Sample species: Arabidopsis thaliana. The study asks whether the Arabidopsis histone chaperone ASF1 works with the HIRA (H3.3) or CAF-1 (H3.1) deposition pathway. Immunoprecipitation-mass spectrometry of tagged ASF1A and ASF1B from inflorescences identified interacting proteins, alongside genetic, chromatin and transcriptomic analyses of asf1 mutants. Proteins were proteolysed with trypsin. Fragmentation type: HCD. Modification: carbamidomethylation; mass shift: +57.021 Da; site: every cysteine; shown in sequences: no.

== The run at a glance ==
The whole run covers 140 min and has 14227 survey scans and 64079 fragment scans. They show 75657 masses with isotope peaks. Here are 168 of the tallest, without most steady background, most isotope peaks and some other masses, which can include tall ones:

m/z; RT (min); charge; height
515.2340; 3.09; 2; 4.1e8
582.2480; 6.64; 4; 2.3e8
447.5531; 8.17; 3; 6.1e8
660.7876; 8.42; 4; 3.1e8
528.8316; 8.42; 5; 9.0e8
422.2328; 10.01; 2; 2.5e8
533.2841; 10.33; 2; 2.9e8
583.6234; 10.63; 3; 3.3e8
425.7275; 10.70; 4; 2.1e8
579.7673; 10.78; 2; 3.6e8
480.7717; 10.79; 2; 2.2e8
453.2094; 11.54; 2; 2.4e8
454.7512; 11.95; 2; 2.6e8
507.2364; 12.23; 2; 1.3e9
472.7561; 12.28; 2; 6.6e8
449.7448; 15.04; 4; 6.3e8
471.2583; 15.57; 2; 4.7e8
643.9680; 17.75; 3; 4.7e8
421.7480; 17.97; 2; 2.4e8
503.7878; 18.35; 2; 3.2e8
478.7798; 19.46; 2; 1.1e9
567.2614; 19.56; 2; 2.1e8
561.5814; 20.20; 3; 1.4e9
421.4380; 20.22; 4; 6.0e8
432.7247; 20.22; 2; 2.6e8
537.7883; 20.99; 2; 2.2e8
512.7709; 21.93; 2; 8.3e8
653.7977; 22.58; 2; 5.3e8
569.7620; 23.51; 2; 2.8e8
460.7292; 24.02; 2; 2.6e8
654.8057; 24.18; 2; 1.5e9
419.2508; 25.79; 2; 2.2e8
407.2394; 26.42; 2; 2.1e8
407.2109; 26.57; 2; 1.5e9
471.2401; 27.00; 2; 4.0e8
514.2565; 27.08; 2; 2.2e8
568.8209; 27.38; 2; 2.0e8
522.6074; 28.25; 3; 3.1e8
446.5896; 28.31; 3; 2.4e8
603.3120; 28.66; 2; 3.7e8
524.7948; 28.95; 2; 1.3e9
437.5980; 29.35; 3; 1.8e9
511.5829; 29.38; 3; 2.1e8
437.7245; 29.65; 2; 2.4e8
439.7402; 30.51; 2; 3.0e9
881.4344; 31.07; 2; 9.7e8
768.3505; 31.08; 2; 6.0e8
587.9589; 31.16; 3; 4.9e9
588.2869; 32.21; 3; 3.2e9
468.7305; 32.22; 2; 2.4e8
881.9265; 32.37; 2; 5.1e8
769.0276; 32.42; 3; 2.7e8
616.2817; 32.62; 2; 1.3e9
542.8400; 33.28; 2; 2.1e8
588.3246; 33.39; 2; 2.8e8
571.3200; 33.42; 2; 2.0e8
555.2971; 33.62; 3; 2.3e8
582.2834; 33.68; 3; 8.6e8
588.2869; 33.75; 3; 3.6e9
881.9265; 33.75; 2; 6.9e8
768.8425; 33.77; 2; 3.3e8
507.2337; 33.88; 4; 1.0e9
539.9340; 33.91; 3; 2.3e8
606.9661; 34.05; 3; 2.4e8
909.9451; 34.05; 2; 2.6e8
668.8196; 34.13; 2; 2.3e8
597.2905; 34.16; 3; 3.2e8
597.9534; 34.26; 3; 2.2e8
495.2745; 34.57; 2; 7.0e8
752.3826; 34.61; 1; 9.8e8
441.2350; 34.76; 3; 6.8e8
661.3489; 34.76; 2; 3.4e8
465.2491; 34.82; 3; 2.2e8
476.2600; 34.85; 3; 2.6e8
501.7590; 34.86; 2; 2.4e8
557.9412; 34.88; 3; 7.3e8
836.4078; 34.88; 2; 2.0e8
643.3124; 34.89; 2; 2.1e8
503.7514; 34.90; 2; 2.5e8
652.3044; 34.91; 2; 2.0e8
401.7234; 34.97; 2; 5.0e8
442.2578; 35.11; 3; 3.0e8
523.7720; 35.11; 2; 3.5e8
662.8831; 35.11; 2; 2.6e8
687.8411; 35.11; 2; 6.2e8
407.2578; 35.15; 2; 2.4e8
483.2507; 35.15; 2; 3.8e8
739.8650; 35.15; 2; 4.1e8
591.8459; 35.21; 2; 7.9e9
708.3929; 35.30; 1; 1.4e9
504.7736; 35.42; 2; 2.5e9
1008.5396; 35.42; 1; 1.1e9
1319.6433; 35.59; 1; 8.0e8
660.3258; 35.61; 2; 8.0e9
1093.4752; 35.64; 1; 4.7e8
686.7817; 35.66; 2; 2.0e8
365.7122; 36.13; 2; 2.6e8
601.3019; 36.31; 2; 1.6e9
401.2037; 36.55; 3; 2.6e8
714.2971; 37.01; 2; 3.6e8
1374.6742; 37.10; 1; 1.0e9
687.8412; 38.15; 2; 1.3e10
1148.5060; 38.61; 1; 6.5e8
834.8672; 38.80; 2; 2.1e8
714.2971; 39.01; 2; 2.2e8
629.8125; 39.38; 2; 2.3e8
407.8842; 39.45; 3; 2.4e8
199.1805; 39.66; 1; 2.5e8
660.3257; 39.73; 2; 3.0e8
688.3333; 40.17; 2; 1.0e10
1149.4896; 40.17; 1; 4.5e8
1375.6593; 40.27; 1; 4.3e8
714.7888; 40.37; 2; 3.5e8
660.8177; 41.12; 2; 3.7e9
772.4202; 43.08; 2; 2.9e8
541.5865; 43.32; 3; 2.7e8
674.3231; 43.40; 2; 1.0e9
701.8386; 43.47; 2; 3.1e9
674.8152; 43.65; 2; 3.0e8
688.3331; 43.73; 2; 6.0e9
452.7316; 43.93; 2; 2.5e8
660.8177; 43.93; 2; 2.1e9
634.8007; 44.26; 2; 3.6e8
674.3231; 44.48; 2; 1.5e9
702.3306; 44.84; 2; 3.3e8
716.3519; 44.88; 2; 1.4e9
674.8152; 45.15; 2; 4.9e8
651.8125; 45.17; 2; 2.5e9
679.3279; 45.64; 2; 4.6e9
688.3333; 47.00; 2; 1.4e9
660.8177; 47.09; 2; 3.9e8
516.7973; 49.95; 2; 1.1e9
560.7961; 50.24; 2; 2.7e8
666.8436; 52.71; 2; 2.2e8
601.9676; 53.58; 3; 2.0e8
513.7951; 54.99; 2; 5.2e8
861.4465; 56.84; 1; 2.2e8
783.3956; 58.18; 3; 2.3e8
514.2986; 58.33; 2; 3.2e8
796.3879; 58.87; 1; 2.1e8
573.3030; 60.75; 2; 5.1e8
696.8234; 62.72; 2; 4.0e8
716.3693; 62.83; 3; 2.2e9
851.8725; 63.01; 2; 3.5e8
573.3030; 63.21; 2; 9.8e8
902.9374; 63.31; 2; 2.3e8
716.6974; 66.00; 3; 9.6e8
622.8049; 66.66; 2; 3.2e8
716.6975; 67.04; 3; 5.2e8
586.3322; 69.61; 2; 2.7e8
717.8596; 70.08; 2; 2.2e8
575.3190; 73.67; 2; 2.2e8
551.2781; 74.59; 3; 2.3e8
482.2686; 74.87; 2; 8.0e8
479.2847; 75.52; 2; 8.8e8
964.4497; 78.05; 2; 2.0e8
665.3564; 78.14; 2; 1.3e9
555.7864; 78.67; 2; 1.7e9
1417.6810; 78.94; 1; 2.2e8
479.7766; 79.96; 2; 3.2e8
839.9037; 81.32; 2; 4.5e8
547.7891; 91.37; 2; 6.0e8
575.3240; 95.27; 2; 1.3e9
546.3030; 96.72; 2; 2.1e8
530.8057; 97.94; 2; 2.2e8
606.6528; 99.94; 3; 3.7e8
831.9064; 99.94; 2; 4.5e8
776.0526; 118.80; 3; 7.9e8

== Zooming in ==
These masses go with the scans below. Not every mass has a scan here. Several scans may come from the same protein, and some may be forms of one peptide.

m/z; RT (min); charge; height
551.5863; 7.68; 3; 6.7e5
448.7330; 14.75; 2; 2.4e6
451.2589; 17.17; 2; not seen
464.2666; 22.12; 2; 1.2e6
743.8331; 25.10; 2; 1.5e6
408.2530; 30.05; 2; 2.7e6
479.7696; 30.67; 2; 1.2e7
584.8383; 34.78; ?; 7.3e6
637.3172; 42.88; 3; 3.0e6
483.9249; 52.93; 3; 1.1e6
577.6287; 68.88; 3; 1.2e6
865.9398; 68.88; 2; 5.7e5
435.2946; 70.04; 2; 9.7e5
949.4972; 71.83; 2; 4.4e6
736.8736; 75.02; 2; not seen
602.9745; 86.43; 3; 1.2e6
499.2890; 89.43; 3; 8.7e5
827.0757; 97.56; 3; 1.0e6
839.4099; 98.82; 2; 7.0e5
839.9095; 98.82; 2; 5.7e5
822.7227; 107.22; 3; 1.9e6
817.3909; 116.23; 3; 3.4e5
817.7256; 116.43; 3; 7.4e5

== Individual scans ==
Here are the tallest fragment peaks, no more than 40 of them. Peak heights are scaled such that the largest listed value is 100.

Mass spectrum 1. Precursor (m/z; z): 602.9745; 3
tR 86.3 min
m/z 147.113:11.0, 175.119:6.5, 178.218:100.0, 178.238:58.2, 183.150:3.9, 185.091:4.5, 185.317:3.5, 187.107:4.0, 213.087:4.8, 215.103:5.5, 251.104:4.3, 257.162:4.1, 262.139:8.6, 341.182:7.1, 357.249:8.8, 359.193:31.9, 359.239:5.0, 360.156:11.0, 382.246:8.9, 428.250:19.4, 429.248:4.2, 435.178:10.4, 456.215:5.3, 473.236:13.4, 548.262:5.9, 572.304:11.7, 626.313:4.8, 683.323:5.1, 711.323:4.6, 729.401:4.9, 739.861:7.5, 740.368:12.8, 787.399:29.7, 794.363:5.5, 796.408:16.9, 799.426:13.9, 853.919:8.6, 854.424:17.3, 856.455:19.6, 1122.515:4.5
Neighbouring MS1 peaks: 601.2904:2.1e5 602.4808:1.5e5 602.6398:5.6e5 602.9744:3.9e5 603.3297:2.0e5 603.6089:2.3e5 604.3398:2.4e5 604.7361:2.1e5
Interpreted peaks: 359.193 (y3), 787.399 (b7), 856.455 (y9), 428.250 (b4), 799.426 (y8), 473.236 (y4), 572.304 (y5), 147.113 (y1), 360.156 (int DPF), 262.139 (y2), 341.182 (y3-H2O)
Peptide: KLADPFDYGGGLVNPDK with an M+1 precursor [very high]

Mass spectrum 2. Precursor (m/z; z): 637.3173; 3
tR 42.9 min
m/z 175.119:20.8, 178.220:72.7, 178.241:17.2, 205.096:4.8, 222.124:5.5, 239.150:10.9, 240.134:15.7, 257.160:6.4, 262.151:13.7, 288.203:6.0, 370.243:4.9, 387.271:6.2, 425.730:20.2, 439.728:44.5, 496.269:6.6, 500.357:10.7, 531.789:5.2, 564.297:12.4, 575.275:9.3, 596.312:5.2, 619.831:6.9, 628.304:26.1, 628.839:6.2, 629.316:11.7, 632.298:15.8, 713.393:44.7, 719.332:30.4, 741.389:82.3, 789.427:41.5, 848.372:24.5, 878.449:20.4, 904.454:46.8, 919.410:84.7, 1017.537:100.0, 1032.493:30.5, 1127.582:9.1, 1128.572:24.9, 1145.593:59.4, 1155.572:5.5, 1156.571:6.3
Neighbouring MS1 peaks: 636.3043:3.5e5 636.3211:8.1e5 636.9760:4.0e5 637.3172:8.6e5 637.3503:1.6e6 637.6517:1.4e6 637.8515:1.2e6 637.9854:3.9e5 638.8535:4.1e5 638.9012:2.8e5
Interpreted peaks: 919.410 (y9), 741.389 (b6), 713.393 (a6), 439.728 (b7++), 1032.493 (y10), 719.332 (y7), 628.304 (b5), 848.372 (y8), 175.119 (y1), 878.449 (b7), 632.298 (y6), 262.151 (y2), 575.275 (y5), 496.269 (b8++), 531.789 (b9++), 596.312 (b10++)
Peptide: DRLENIHIAESGPSESR [very high]

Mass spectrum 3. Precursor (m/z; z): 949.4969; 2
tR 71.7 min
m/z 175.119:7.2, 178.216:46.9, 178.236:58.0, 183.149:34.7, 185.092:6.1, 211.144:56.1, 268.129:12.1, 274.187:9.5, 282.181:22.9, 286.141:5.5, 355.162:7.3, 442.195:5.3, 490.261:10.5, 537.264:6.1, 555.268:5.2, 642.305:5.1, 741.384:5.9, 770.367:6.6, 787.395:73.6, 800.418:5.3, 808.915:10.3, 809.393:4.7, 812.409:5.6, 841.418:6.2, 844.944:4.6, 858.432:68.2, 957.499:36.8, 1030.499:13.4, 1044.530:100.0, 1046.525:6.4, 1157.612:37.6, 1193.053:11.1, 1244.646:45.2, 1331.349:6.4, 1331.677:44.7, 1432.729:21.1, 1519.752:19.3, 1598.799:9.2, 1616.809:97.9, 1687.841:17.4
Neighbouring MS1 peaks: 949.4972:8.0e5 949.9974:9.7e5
Interpreted peaks: 1044.530 (y10), 1616.809 (y16), 787.395 (y7), 858.432 (y8), 211.144 (b2), 1244.646 (y12), 1331.677 (y13), 1157.612 (y11), 957.499 (y9), 183.149 (a2), 282.181 (b3), 1432.729 (y14), 1519.752 (y15), 1687.841 (y17), 268.129 (int PST-H2O), 490.261 (y4), 808.915 (y16++), 274.187 (y2), 1598.799 (y16-H2O), 175.119 (y1), 770.367 (y7-NH3), 185.092 (int PS), 741.384 (b8), 286.141 (int PST)
Peptide: PLAPSTSSLSVAPAESEVR [very high]

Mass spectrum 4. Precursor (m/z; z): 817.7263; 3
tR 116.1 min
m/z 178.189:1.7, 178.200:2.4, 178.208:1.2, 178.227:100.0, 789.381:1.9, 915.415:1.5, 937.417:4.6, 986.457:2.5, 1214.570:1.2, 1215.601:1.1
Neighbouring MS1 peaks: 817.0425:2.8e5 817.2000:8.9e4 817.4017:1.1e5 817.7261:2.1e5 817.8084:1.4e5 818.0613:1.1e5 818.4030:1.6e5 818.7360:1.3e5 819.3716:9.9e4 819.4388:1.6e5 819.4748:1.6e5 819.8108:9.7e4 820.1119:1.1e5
Interpreted peaks: 937.417 (y8), 986.457 (b9), 915.415 (b8), 1214.570 (b11)
Peptide: YLSHDDLAALDLSVPSLCSMDK with an M+1 precursor [low]

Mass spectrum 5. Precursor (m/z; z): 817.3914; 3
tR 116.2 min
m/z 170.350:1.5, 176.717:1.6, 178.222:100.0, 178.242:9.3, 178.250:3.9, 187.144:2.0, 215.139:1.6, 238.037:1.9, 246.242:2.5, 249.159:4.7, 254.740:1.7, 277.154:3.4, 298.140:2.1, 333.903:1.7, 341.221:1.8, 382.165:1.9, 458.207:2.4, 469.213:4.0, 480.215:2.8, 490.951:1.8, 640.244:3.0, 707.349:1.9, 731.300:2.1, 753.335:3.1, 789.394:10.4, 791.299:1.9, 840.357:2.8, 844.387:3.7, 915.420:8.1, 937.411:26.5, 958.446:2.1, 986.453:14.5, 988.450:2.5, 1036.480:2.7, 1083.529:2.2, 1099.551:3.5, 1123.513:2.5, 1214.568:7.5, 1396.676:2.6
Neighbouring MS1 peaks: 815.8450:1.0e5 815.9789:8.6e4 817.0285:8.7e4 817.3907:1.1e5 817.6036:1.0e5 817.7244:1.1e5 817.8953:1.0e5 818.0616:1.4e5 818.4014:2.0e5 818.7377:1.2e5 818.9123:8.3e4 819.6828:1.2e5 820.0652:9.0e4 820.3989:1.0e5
Interpreted peaks: 937.411 (y8), 986.453 (b9), 915.420 (b8), 1214.568 (b11), 249.159 (a2), 469.213 (y8++), 844.387 (b7), 1099.551 (b10), 277.154 (b2), 753.335 (y6), 640.244 (y5), 480.215 (y4), 840.357 (y7), 1036.480 (y9), 1396.676 (b13-H2O), 1123.513 (y10), 458.207 (int PSLC), 731.300 (b6)
Peptide: YLSHDDLAALDLSVPSLCSMDK [very high]

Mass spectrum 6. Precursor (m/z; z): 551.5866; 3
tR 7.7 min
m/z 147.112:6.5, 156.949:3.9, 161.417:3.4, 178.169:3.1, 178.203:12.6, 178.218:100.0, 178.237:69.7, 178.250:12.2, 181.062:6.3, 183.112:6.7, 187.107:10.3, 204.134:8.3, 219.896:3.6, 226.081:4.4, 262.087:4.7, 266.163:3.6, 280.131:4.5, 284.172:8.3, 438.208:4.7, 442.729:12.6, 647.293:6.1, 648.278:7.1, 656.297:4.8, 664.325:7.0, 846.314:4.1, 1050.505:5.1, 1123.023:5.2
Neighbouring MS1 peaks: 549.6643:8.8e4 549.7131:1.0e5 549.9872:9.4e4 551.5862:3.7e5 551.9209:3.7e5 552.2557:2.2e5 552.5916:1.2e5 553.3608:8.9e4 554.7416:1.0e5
Interpreted peaks: 284.172 (y2), 664.325 (y5), 147.112 (y1), 647.293 (y5-NH3), 1050.505 (y9), 656.297 (y11++), 438.208 (b4-H2O), 226.081 (b2-NH3), 266.163 (y2-H2O)
Peptide: QNVNM(ox)GSEINHEHK [high]

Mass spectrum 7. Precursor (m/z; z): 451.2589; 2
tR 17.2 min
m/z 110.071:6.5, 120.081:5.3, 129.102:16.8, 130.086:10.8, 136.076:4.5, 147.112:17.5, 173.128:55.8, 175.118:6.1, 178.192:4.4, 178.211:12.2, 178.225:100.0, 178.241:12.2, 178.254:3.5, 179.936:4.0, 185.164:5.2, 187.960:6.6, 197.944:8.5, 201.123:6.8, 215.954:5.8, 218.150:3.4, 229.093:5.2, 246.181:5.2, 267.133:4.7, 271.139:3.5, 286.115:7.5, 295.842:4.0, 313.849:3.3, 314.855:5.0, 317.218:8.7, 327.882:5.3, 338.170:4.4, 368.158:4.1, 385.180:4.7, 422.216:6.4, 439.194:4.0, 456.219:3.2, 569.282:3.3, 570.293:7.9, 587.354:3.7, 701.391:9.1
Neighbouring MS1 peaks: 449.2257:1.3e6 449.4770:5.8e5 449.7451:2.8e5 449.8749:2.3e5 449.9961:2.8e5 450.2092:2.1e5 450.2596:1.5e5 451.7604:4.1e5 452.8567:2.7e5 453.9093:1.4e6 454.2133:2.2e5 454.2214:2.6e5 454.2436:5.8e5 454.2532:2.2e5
Interpreted peaks: 173.128 (a2), 147.112 (y1), 129.102 (y1-H2O), 130.086 (y1-NH3), 701.391 (y7), 317.218 (y3), 286.115 (int NNG), 201.123 (b2), 246.181 (y2), 385.180 (int NNGV), 587.354 (y6), 271.139 (int NGV)
Peptide: SLNNGVAVK [very high]

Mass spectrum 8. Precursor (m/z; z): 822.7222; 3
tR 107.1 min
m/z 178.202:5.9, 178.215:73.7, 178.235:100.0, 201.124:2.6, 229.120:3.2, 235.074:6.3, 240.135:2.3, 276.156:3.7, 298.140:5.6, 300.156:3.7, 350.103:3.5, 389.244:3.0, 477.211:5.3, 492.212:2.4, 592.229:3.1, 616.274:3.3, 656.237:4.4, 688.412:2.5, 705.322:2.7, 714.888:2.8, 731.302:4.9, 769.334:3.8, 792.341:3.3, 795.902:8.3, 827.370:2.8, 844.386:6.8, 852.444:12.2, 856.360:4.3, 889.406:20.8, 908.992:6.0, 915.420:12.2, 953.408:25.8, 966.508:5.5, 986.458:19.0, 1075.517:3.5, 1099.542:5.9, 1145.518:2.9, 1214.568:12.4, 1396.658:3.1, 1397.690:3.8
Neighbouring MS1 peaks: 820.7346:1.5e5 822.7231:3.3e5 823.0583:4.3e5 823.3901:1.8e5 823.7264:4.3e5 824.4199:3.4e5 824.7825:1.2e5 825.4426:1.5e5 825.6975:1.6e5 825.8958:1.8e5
Against scan 5, this peptide measures about 15.99 Da heavier. Recurring here: scan 5's b6, b7, b8, b9, b10 and b11. Shifted by that mass, divided by the ion's charge: that scan's y5 to 656.237, y6 to 769.334, y7 to 856.360, y8 to 953.408, y8++ to 477.211.
Interpreted peaks: 953.408 (y8), 889.406 (y8-CH4SO), 986.458 (b9), 1214.568 (b11), 915.420 (b8), 844.386 (b7), 1099.542 (b10), 477.211 (y8++), 731.302 (b6), 656.237 (y5), 856.360 (y7), 769.334 (y6), 300.156 (int DLA), 1075.517 (y10-CH4SO), 350.103 (int SM(ox)D), 616.274 (b5), 1396.658 (b13-H2O), 705.322 (y6-CH4SO)
Peptide: YLSHDDLAALDLSVPSLCSM(ox)DK [very high]

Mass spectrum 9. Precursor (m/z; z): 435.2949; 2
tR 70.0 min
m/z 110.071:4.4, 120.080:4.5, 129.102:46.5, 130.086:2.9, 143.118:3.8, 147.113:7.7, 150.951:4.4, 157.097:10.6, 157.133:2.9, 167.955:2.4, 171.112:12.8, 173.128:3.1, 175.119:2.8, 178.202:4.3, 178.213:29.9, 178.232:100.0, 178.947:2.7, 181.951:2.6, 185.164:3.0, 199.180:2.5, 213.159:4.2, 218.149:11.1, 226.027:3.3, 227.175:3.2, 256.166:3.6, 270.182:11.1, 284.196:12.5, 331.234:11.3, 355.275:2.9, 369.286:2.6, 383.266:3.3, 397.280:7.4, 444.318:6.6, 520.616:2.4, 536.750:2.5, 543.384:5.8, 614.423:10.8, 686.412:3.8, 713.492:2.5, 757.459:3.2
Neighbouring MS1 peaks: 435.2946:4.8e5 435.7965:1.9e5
Interpreted peaks: 129.102 (a2), 284.196 (int AVI), 331.234 (y3), 270.182 (int VVA), 218.149 (y2), 614.423 (y6), 157.097 (b2), 147.113 (y1), 397.280 (int AVIL), 444.318 (y4), 543.384 (y5), 256.166 (b3), 383.266 (int VAVI), 130.086 (y1-NH3), 713.492 (y7)
Peptide: GVVAVILAK [very high]

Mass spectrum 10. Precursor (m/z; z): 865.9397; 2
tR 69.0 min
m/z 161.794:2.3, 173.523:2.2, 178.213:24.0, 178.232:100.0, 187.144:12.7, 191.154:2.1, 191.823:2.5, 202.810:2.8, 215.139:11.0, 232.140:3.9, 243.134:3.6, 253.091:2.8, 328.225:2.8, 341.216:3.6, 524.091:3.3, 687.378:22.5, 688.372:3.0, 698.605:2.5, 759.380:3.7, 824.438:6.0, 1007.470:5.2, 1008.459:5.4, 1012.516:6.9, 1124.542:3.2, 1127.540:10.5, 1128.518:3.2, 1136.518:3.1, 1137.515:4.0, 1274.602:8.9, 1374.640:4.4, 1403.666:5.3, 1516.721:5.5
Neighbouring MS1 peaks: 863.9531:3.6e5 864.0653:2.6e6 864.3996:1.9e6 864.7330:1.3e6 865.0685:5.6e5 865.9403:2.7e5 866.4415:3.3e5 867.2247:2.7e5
Interpreted peaks: 687.378 (y7), 187.144 (a2), 215.139 (b2), 1127.540 (y11), 1274.602 (y12), 1012.516 (y10), 824.438 (y8), 1516.721 (y14), 1403.666 (y13), 232.140 (y2), 328.225 (b3)
Peptide: TILEFDSTHPSSIAGR [very high]

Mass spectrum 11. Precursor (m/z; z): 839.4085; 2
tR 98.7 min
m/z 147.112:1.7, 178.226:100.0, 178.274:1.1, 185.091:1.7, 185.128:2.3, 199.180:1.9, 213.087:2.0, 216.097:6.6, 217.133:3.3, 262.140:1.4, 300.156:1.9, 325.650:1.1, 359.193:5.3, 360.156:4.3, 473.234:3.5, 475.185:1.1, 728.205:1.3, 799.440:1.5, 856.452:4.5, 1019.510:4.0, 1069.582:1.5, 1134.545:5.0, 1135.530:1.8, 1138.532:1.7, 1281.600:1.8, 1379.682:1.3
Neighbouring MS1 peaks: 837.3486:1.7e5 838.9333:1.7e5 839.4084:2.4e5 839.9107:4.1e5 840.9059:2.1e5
Interpreted peaks: 359.193 (y3), 1134.545 (y11), 856.452 (y9), 360.156 (int DPF), 1019.510 (y10), 473.234 (y4), 185.128 (b2), 300.156 (b3), 1281.600 (y12), 147.112 (y1), 799.440 (y8), 262.140 (y2), 475.185 (int DPFD)
Peptide: LADPFDYGGGLVNPDK [very high]

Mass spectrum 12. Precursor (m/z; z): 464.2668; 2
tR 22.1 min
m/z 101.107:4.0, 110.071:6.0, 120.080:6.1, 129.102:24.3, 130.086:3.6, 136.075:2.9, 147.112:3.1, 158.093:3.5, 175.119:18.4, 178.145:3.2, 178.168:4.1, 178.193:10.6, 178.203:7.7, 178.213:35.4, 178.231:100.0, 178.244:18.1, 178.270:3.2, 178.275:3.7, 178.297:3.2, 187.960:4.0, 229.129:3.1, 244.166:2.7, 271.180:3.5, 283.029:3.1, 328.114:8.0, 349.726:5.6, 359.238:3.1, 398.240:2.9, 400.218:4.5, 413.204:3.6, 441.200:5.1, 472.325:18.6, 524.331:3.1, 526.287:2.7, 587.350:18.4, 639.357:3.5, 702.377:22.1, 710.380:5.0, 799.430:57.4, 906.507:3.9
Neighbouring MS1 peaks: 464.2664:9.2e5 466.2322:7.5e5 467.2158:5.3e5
Interpreted peaks: 799.430 (y7), 702.377 (y6), 472.325 (y4), 587.350 (y5), 175.119 (y1), 328.114 (int PDD), 441.200 (int PDDL), 400.218 (y7++), 101.107 (a1), 158.093 (y1-NH3), 359.238 (y3), 229.129 (y2-NH3)
Peptide: KPDDLLAR [very high]

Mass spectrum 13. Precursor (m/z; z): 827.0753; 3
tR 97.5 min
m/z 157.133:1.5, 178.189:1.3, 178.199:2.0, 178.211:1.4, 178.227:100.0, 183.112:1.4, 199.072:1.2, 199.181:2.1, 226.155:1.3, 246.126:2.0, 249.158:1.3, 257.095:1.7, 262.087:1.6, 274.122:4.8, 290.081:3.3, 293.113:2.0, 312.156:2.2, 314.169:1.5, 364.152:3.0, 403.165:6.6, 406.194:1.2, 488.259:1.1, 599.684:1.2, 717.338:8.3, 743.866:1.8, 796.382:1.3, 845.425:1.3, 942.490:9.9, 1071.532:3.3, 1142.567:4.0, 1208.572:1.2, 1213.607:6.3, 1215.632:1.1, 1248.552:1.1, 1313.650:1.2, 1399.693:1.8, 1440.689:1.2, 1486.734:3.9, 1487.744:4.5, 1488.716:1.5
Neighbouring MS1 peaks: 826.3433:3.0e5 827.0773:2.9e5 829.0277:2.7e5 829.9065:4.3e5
Interpreted peaks: 942.490 (y8), 717.338 (y6), 403.165 (b3), 1213.607 (y11), 274.122 (b2), 1487.744 (y14 M+1), 1142.567 (y10), 1486.734 (y14), 1071.532 (y9), 364.152 (int YEA), 246.126 (a2), 743.866 (y14++), 1399.693 (y13), 314.169 (int EAI), 845.425 (y7), 406.194 (int ELY)
Peptide: LCELYEAISSVAAEPKPQESEK with an M+1 precursor [high]

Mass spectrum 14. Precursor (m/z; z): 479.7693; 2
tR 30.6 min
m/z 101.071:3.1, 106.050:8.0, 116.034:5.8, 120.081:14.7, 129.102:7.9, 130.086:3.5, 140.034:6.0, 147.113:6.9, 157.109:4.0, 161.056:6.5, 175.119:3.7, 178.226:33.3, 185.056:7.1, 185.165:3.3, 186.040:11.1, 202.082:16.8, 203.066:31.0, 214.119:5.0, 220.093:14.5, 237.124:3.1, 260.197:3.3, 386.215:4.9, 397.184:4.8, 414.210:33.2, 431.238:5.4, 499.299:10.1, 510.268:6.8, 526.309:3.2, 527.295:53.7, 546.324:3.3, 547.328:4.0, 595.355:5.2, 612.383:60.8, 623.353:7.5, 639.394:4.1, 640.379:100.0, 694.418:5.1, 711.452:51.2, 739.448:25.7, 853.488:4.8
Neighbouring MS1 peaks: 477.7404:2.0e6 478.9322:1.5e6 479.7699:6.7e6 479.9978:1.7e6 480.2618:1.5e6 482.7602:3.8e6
Interpreted peaks: 640.379 (b5), 612.383 (a5), 527.295 (b4), 711.452 (a6), 414.210 (b3), 203.066 (y2-NH3), 739.448 (b6), 202.082 (y2-H2O), 220.093 (y2), 499.299 (a4), 106.050 (y1), 623.353 (b5-NH3), 510.268 (b4-NH3), 214.119 (int VN), 386.215 (a3), 397.184 (b3-NH3), 853.488 (b7), 101.071 (imm. Q)
Peptide: RQELLVNS [very high]

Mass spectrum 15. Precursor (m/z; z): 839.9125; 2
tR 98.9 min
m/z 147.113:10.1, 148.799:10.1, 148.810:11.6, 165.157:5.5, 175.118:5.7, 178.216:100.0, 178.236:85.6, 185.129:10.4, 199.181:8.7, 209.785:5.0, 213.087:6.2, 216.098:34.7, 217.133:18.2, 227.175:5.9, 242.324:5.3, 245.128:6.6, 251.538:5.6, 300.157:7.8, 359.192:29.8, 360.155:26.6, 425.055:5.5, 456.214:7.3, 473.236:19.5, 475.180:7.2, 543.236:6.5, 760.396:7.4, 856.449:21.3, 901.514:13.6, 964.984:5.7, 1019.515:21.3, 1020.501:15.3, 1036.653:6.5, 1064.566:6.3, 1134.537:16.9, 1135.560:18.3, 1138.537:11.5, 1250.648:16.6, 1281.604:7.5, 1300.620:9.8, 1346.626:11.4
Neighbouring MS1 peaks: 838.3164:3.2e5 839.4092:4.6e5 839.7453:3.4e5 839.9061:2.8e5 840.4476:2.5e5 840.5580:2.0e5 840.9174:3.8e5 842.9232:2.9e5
Interpreted peaks: 359.192 (y3), 360.155 (int DPF), 856.449 (y9), 1019.515 (y10), 473.236 (y4), 1134.537 (y11), 185.129 (b2), 147.113 (y1), 300.157 (b3), 1281.604 (y12), 456.214 (y4-NH3), 475.180 (int DPFD)
Peptide: LADPFDYGGGLVNPDK with an M+1 precursor [very high]

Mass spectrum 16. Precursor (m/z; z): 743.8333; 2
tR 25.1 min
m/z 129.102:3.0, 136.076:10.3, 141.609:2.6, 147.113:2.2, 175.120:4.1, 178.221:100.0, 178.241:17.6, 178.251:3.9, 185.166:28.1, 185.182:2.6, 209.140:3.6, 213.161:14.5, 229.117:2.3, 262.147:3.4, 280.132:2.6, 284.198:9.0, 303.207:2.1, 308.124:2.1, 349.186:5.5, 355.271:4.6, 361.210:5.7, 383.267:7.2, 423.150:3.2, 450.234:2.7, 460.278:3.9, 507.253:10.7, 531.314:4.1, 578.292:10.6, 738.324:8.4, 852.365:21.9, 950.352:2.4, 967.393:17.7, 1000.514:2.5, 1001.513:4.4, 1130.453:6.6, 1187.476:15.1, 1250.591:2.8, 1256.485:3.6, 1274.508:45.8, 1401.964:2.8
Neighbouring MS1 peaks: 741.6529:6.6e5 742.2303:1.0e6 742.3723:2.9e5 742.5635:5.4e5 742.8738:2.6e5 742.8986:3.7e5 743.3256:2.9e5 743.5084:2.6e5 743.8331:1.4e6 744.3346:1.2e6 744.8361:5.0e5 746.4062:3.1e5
Interpreted peaks: 1274.508 (y12), 185.166 (a2), 852.365 (y8), 967.393 (y9), 1187.476 (y11), 213.161 (b2), 507.253 (y5), 578.292 (y6), 136.076 (imm. Y), 738.324 (y7), 1130.453 (y10), 349.186 (y3), 175.120 (y1), 1256.485 (y12-H2O), 262.147 (y2), 423.150 (int SGYD), 450.234 (y4), 950.352 (y9-NH3), 308.124 (int SGY)
Peptide: LVSGYDNCAGTSSR [very high]

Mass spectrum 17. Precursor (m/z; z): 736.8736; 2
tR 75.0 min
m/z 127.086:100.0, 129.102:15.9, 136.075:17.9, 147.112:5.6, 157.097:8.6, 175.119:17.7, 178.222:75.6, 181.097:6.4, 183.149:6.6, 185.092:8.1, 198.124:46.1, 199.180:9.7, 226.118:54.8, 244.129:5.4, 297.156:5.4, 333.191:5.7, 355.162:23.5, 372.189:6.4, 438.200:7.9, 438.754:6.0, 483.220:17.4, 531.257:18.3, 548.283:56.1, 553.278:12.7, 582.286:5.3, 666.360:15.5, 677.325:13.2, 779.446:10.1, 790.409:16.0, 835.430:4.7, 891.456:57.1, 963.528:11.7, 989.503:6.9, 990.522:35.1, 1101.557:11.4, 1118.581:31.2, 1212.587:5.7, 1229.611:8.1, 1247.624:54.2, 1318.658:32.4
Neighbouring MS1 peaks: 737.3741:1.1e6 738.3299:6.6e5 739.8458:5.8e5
Interpreted peaks: no assignments
Peptide: unidentified

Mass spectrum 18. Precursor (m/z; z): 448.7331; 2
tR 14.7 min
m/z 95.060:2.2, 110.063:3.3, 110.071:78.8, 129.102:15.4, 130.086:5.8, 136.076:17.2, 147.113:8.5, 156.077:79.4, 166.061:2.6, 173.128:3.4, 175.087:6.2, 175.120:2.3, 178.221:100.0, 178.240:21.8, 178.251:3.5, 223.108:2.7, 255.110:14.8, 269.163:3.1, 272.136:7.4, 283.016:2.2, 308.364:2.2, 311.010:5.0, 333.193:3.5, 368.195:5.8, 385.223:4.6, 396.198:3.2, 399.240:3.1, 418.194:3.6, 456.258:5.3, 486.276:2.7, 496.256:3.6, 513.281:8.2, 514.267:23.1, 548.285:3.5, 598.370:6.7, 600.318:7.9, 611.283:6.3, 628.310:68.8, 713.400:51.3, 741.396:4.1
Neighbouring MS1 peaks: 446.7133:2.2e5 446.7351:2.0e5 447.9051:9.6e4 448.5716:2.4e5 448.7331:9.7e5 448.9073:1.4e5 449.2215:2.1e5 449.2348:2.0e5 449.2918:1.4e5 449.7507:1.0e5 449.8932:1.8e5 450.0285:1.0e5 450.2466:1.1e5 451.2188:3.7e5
Interpreted peaks: 156.077 (y1), 110.071 (imm. H), 628.310 (b5), 713.400 (a6), 514.267 (b4), 255.110 (b2-NH3), 513.281 (int RLEN), 600.318 (a5), 272.136 (b2), 611.283 (b5-NH3), 368.195 (b3-NH3), 385.223 (b3), 741.396 (b6), 496.256 (b4-H2O), 269.163 (y2), 399.240 (int RLE)
Peptide: DRLENIH [high]

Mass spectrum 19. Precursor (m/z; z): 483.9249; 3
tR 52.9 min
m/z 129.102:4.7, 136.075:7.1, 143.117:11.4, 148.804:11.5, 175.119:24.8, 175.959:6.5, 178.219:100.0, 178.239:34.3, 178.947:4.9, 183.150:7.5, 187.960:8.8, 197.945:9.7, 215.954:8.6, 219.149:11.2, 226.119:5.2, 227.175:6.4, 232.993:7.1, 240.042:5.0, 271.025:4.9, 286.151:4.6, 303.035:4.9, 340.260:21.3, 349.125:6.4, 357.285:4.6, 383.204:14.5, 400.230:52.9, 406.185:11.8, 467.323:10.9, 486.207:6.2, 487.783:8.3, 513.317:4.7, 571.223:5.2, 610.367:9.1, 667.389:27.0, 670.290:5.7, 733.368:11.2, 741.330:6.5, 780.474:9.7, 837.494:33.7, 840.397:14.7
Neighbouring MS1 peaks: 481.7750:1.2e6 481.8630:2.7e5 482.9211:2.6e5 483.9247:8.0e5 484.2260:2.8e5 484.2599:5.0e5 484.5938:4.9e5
Interpreted peaks: 400.230 (y3), 837.494 (y8), 667.389 (y6), 175.119 (y1), 840.397 (b8), 383.204 (y3-NH3), 219.149 (a2), 780.474 (y7), 610.367 (y5), 487.783 (y9++), 670.290 (b6), 513.317 (y4), 286.151 (y2-NH3)
Peptide: VFNDHGLGPIPQR [very high]

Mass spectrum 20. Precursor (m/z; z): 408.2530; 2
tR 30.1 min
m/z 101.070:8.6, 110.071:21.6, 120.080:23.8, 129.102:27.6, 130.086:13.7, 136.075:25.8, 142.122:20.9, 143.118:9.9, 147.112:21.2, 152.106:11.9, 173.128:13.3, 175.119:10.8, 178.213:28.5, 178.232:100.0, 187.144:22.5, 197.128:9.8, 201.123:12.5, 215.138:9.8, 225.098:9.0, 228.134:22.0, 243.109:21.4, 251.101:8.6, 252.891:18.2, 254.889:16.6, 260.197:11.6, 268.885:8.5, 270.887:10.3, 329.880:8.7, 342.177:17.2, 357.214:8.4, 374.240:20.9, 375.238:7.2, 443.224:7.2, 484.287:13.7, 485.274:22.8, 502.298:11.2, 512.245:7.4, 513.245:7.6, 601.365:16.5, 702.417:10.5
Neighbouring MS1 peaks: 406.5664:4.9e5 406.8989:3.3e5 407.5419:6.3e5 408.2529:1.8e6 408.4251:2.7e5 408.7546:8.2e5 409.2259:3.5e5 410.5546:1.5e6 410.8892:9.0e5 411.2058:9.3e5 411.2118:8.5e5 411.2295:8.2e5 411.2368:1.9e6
Interpreted peaks: 129.102 (y1-H2O), 485.274 (y4-NH3), 187.144 (a2), 147.112 (y1), 374.240 (y3), 342.177 (int VQN), 601.365 (y5), 484.287 (y4-H2O), 130.086 (y1-NH3), 260.197 (y2), 502.298 (y4), 702.417 (y6), 197.128 (b2-H2O), 215.138 (b2), 101.070 (imm. Q), 357.214 (y3-NH3), 443.224 (int TVQN)
Peptide: LTVQNLK [very high]

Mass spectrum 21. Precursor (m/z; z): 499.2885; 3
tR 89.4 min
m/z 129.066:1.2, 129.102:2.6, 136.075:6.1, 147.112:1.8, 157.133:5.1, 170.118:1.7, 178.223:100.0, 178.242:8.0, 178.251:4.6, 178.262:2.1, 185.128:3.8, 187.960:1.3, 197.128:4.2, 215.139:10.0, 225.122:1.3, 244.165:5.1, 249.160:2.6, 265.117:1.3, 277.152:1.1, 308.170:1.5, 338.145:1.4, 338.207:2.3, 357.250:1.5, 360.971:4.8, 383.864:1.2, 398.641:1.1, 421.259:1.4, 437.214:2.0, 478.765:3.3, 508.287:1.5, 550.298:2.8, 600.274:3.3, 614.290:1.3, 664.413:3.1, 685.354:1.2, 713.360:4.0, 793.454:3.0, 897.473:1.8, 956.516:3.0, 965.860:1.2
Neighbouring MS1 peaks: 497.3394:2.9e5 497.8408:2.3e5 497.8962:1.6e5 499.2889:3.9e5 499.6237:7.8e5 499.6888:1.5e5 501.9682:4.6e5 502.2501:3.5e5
Interpreted peaks: 215.139 (a2), 136.075 (imm. Y), 244.165 (y2), 478.765 (y8++), 664.413 (y6), 793.454 (y7), 956.516 (y8), 129.102 (y1-H2O), 338.207 (b3-H2O), 147.112 (y1), 357.250 (y3), 225.122 (b2-H2O)
Peptide: EILALYEAHVLPK [very high]

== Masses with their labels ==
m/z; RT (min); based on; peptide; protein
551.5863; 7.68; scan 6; QNVNM(ox)GSEINHEHK; a variant or close relative of F15D2.27
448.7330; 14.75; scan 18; DRLENIH; F15D2.27
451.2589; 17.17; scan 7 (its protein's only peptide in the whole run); SLNNGVAVK; UBP24 (rests on one peptide)
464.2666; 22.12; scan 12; KPDDLLAR; SBT3.14
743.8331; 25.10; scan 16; LVSGYDNCAGTSSR; NOV
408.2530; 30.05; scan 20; LTVQNLK; GBPL3
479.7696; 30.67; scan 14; RQELLVNS; APUM24
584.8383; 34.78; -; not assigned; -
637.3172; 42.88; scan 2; DRLENIHIAESGPSESR; F15D2.27
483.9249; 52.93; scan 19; VFNDHGLGPIPQR; SBT3.14
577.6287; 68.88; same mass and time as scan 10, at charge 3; TILEFDSTHPSSIAGR; SBT3.14 (or a close relative)
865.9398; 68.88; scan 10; TILEFDSTHPSSIAGR; SBT3.14 (or a close relative)
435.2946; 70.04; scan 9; GVVAVILAK; SBT3.14 (or a close relative)
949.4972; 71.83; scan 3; PLAPSTSSLSVAPAESEVR; F15D2.27
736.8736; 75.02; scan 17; not assigned; -
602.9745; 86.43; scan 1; KLADPFDYGGGLVNPDK with an M+1 precursor; SBT3.14
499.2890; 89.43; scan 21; EILALYEAHVLPK; GBPL3
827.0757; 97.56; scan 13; LCELYEAISSVAAEPKPQESEK with an M+1 precursor; APUM24
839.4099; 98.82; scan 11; LADPFDYGGGLVNPDK; SBT3.14
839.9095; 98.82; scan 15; LADPFDYGGGLVNPDK with an M+1 precursor; SBT3.14
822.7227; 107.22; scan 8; YLSHDDLAALDLSVPSLCSM(ox)DK; APUM24
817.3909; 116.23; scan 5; YLSHDDLAALDLSVPSLCSMDK; APUM24
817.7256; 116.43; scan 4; YLSHDDLAALDLSVPSLCSMDK with an M+1 precursor (uncertain); APUM24, if the peptide is right

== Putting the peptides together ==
- Scans 1, 9, 10, 11, 12, 15 and 19: 6 peptides of Subtilisin-like protease SBT3.14 (SBT3.14, Q9SVT4). These scans cover residues 169-181, 415-447 and 593-609 of its 759 residues. 2 of the peptides could also come from a close relative.
- Scans 2, 3, 6 and 18: 4 peptides of Uncharacterized protein F15D2.27 (F15D2.27, Q9C7R5) or of its close relatives.
- Scans 5, 8, 13 and 14: 3 peptides of Pumilio homolog 24 (APUM24, Q9LRZ3). These scans cover residues 408-429, 479-486 and 533-554 of its 641 residues. Scan 4 may belong here too.
- Scans 20 and 21: 2 peptides of Guanylate-binding family protein (GBPL3, F4KG14). These scans cover residues 1024-1030 and 1052-1064 of its 1082 residues.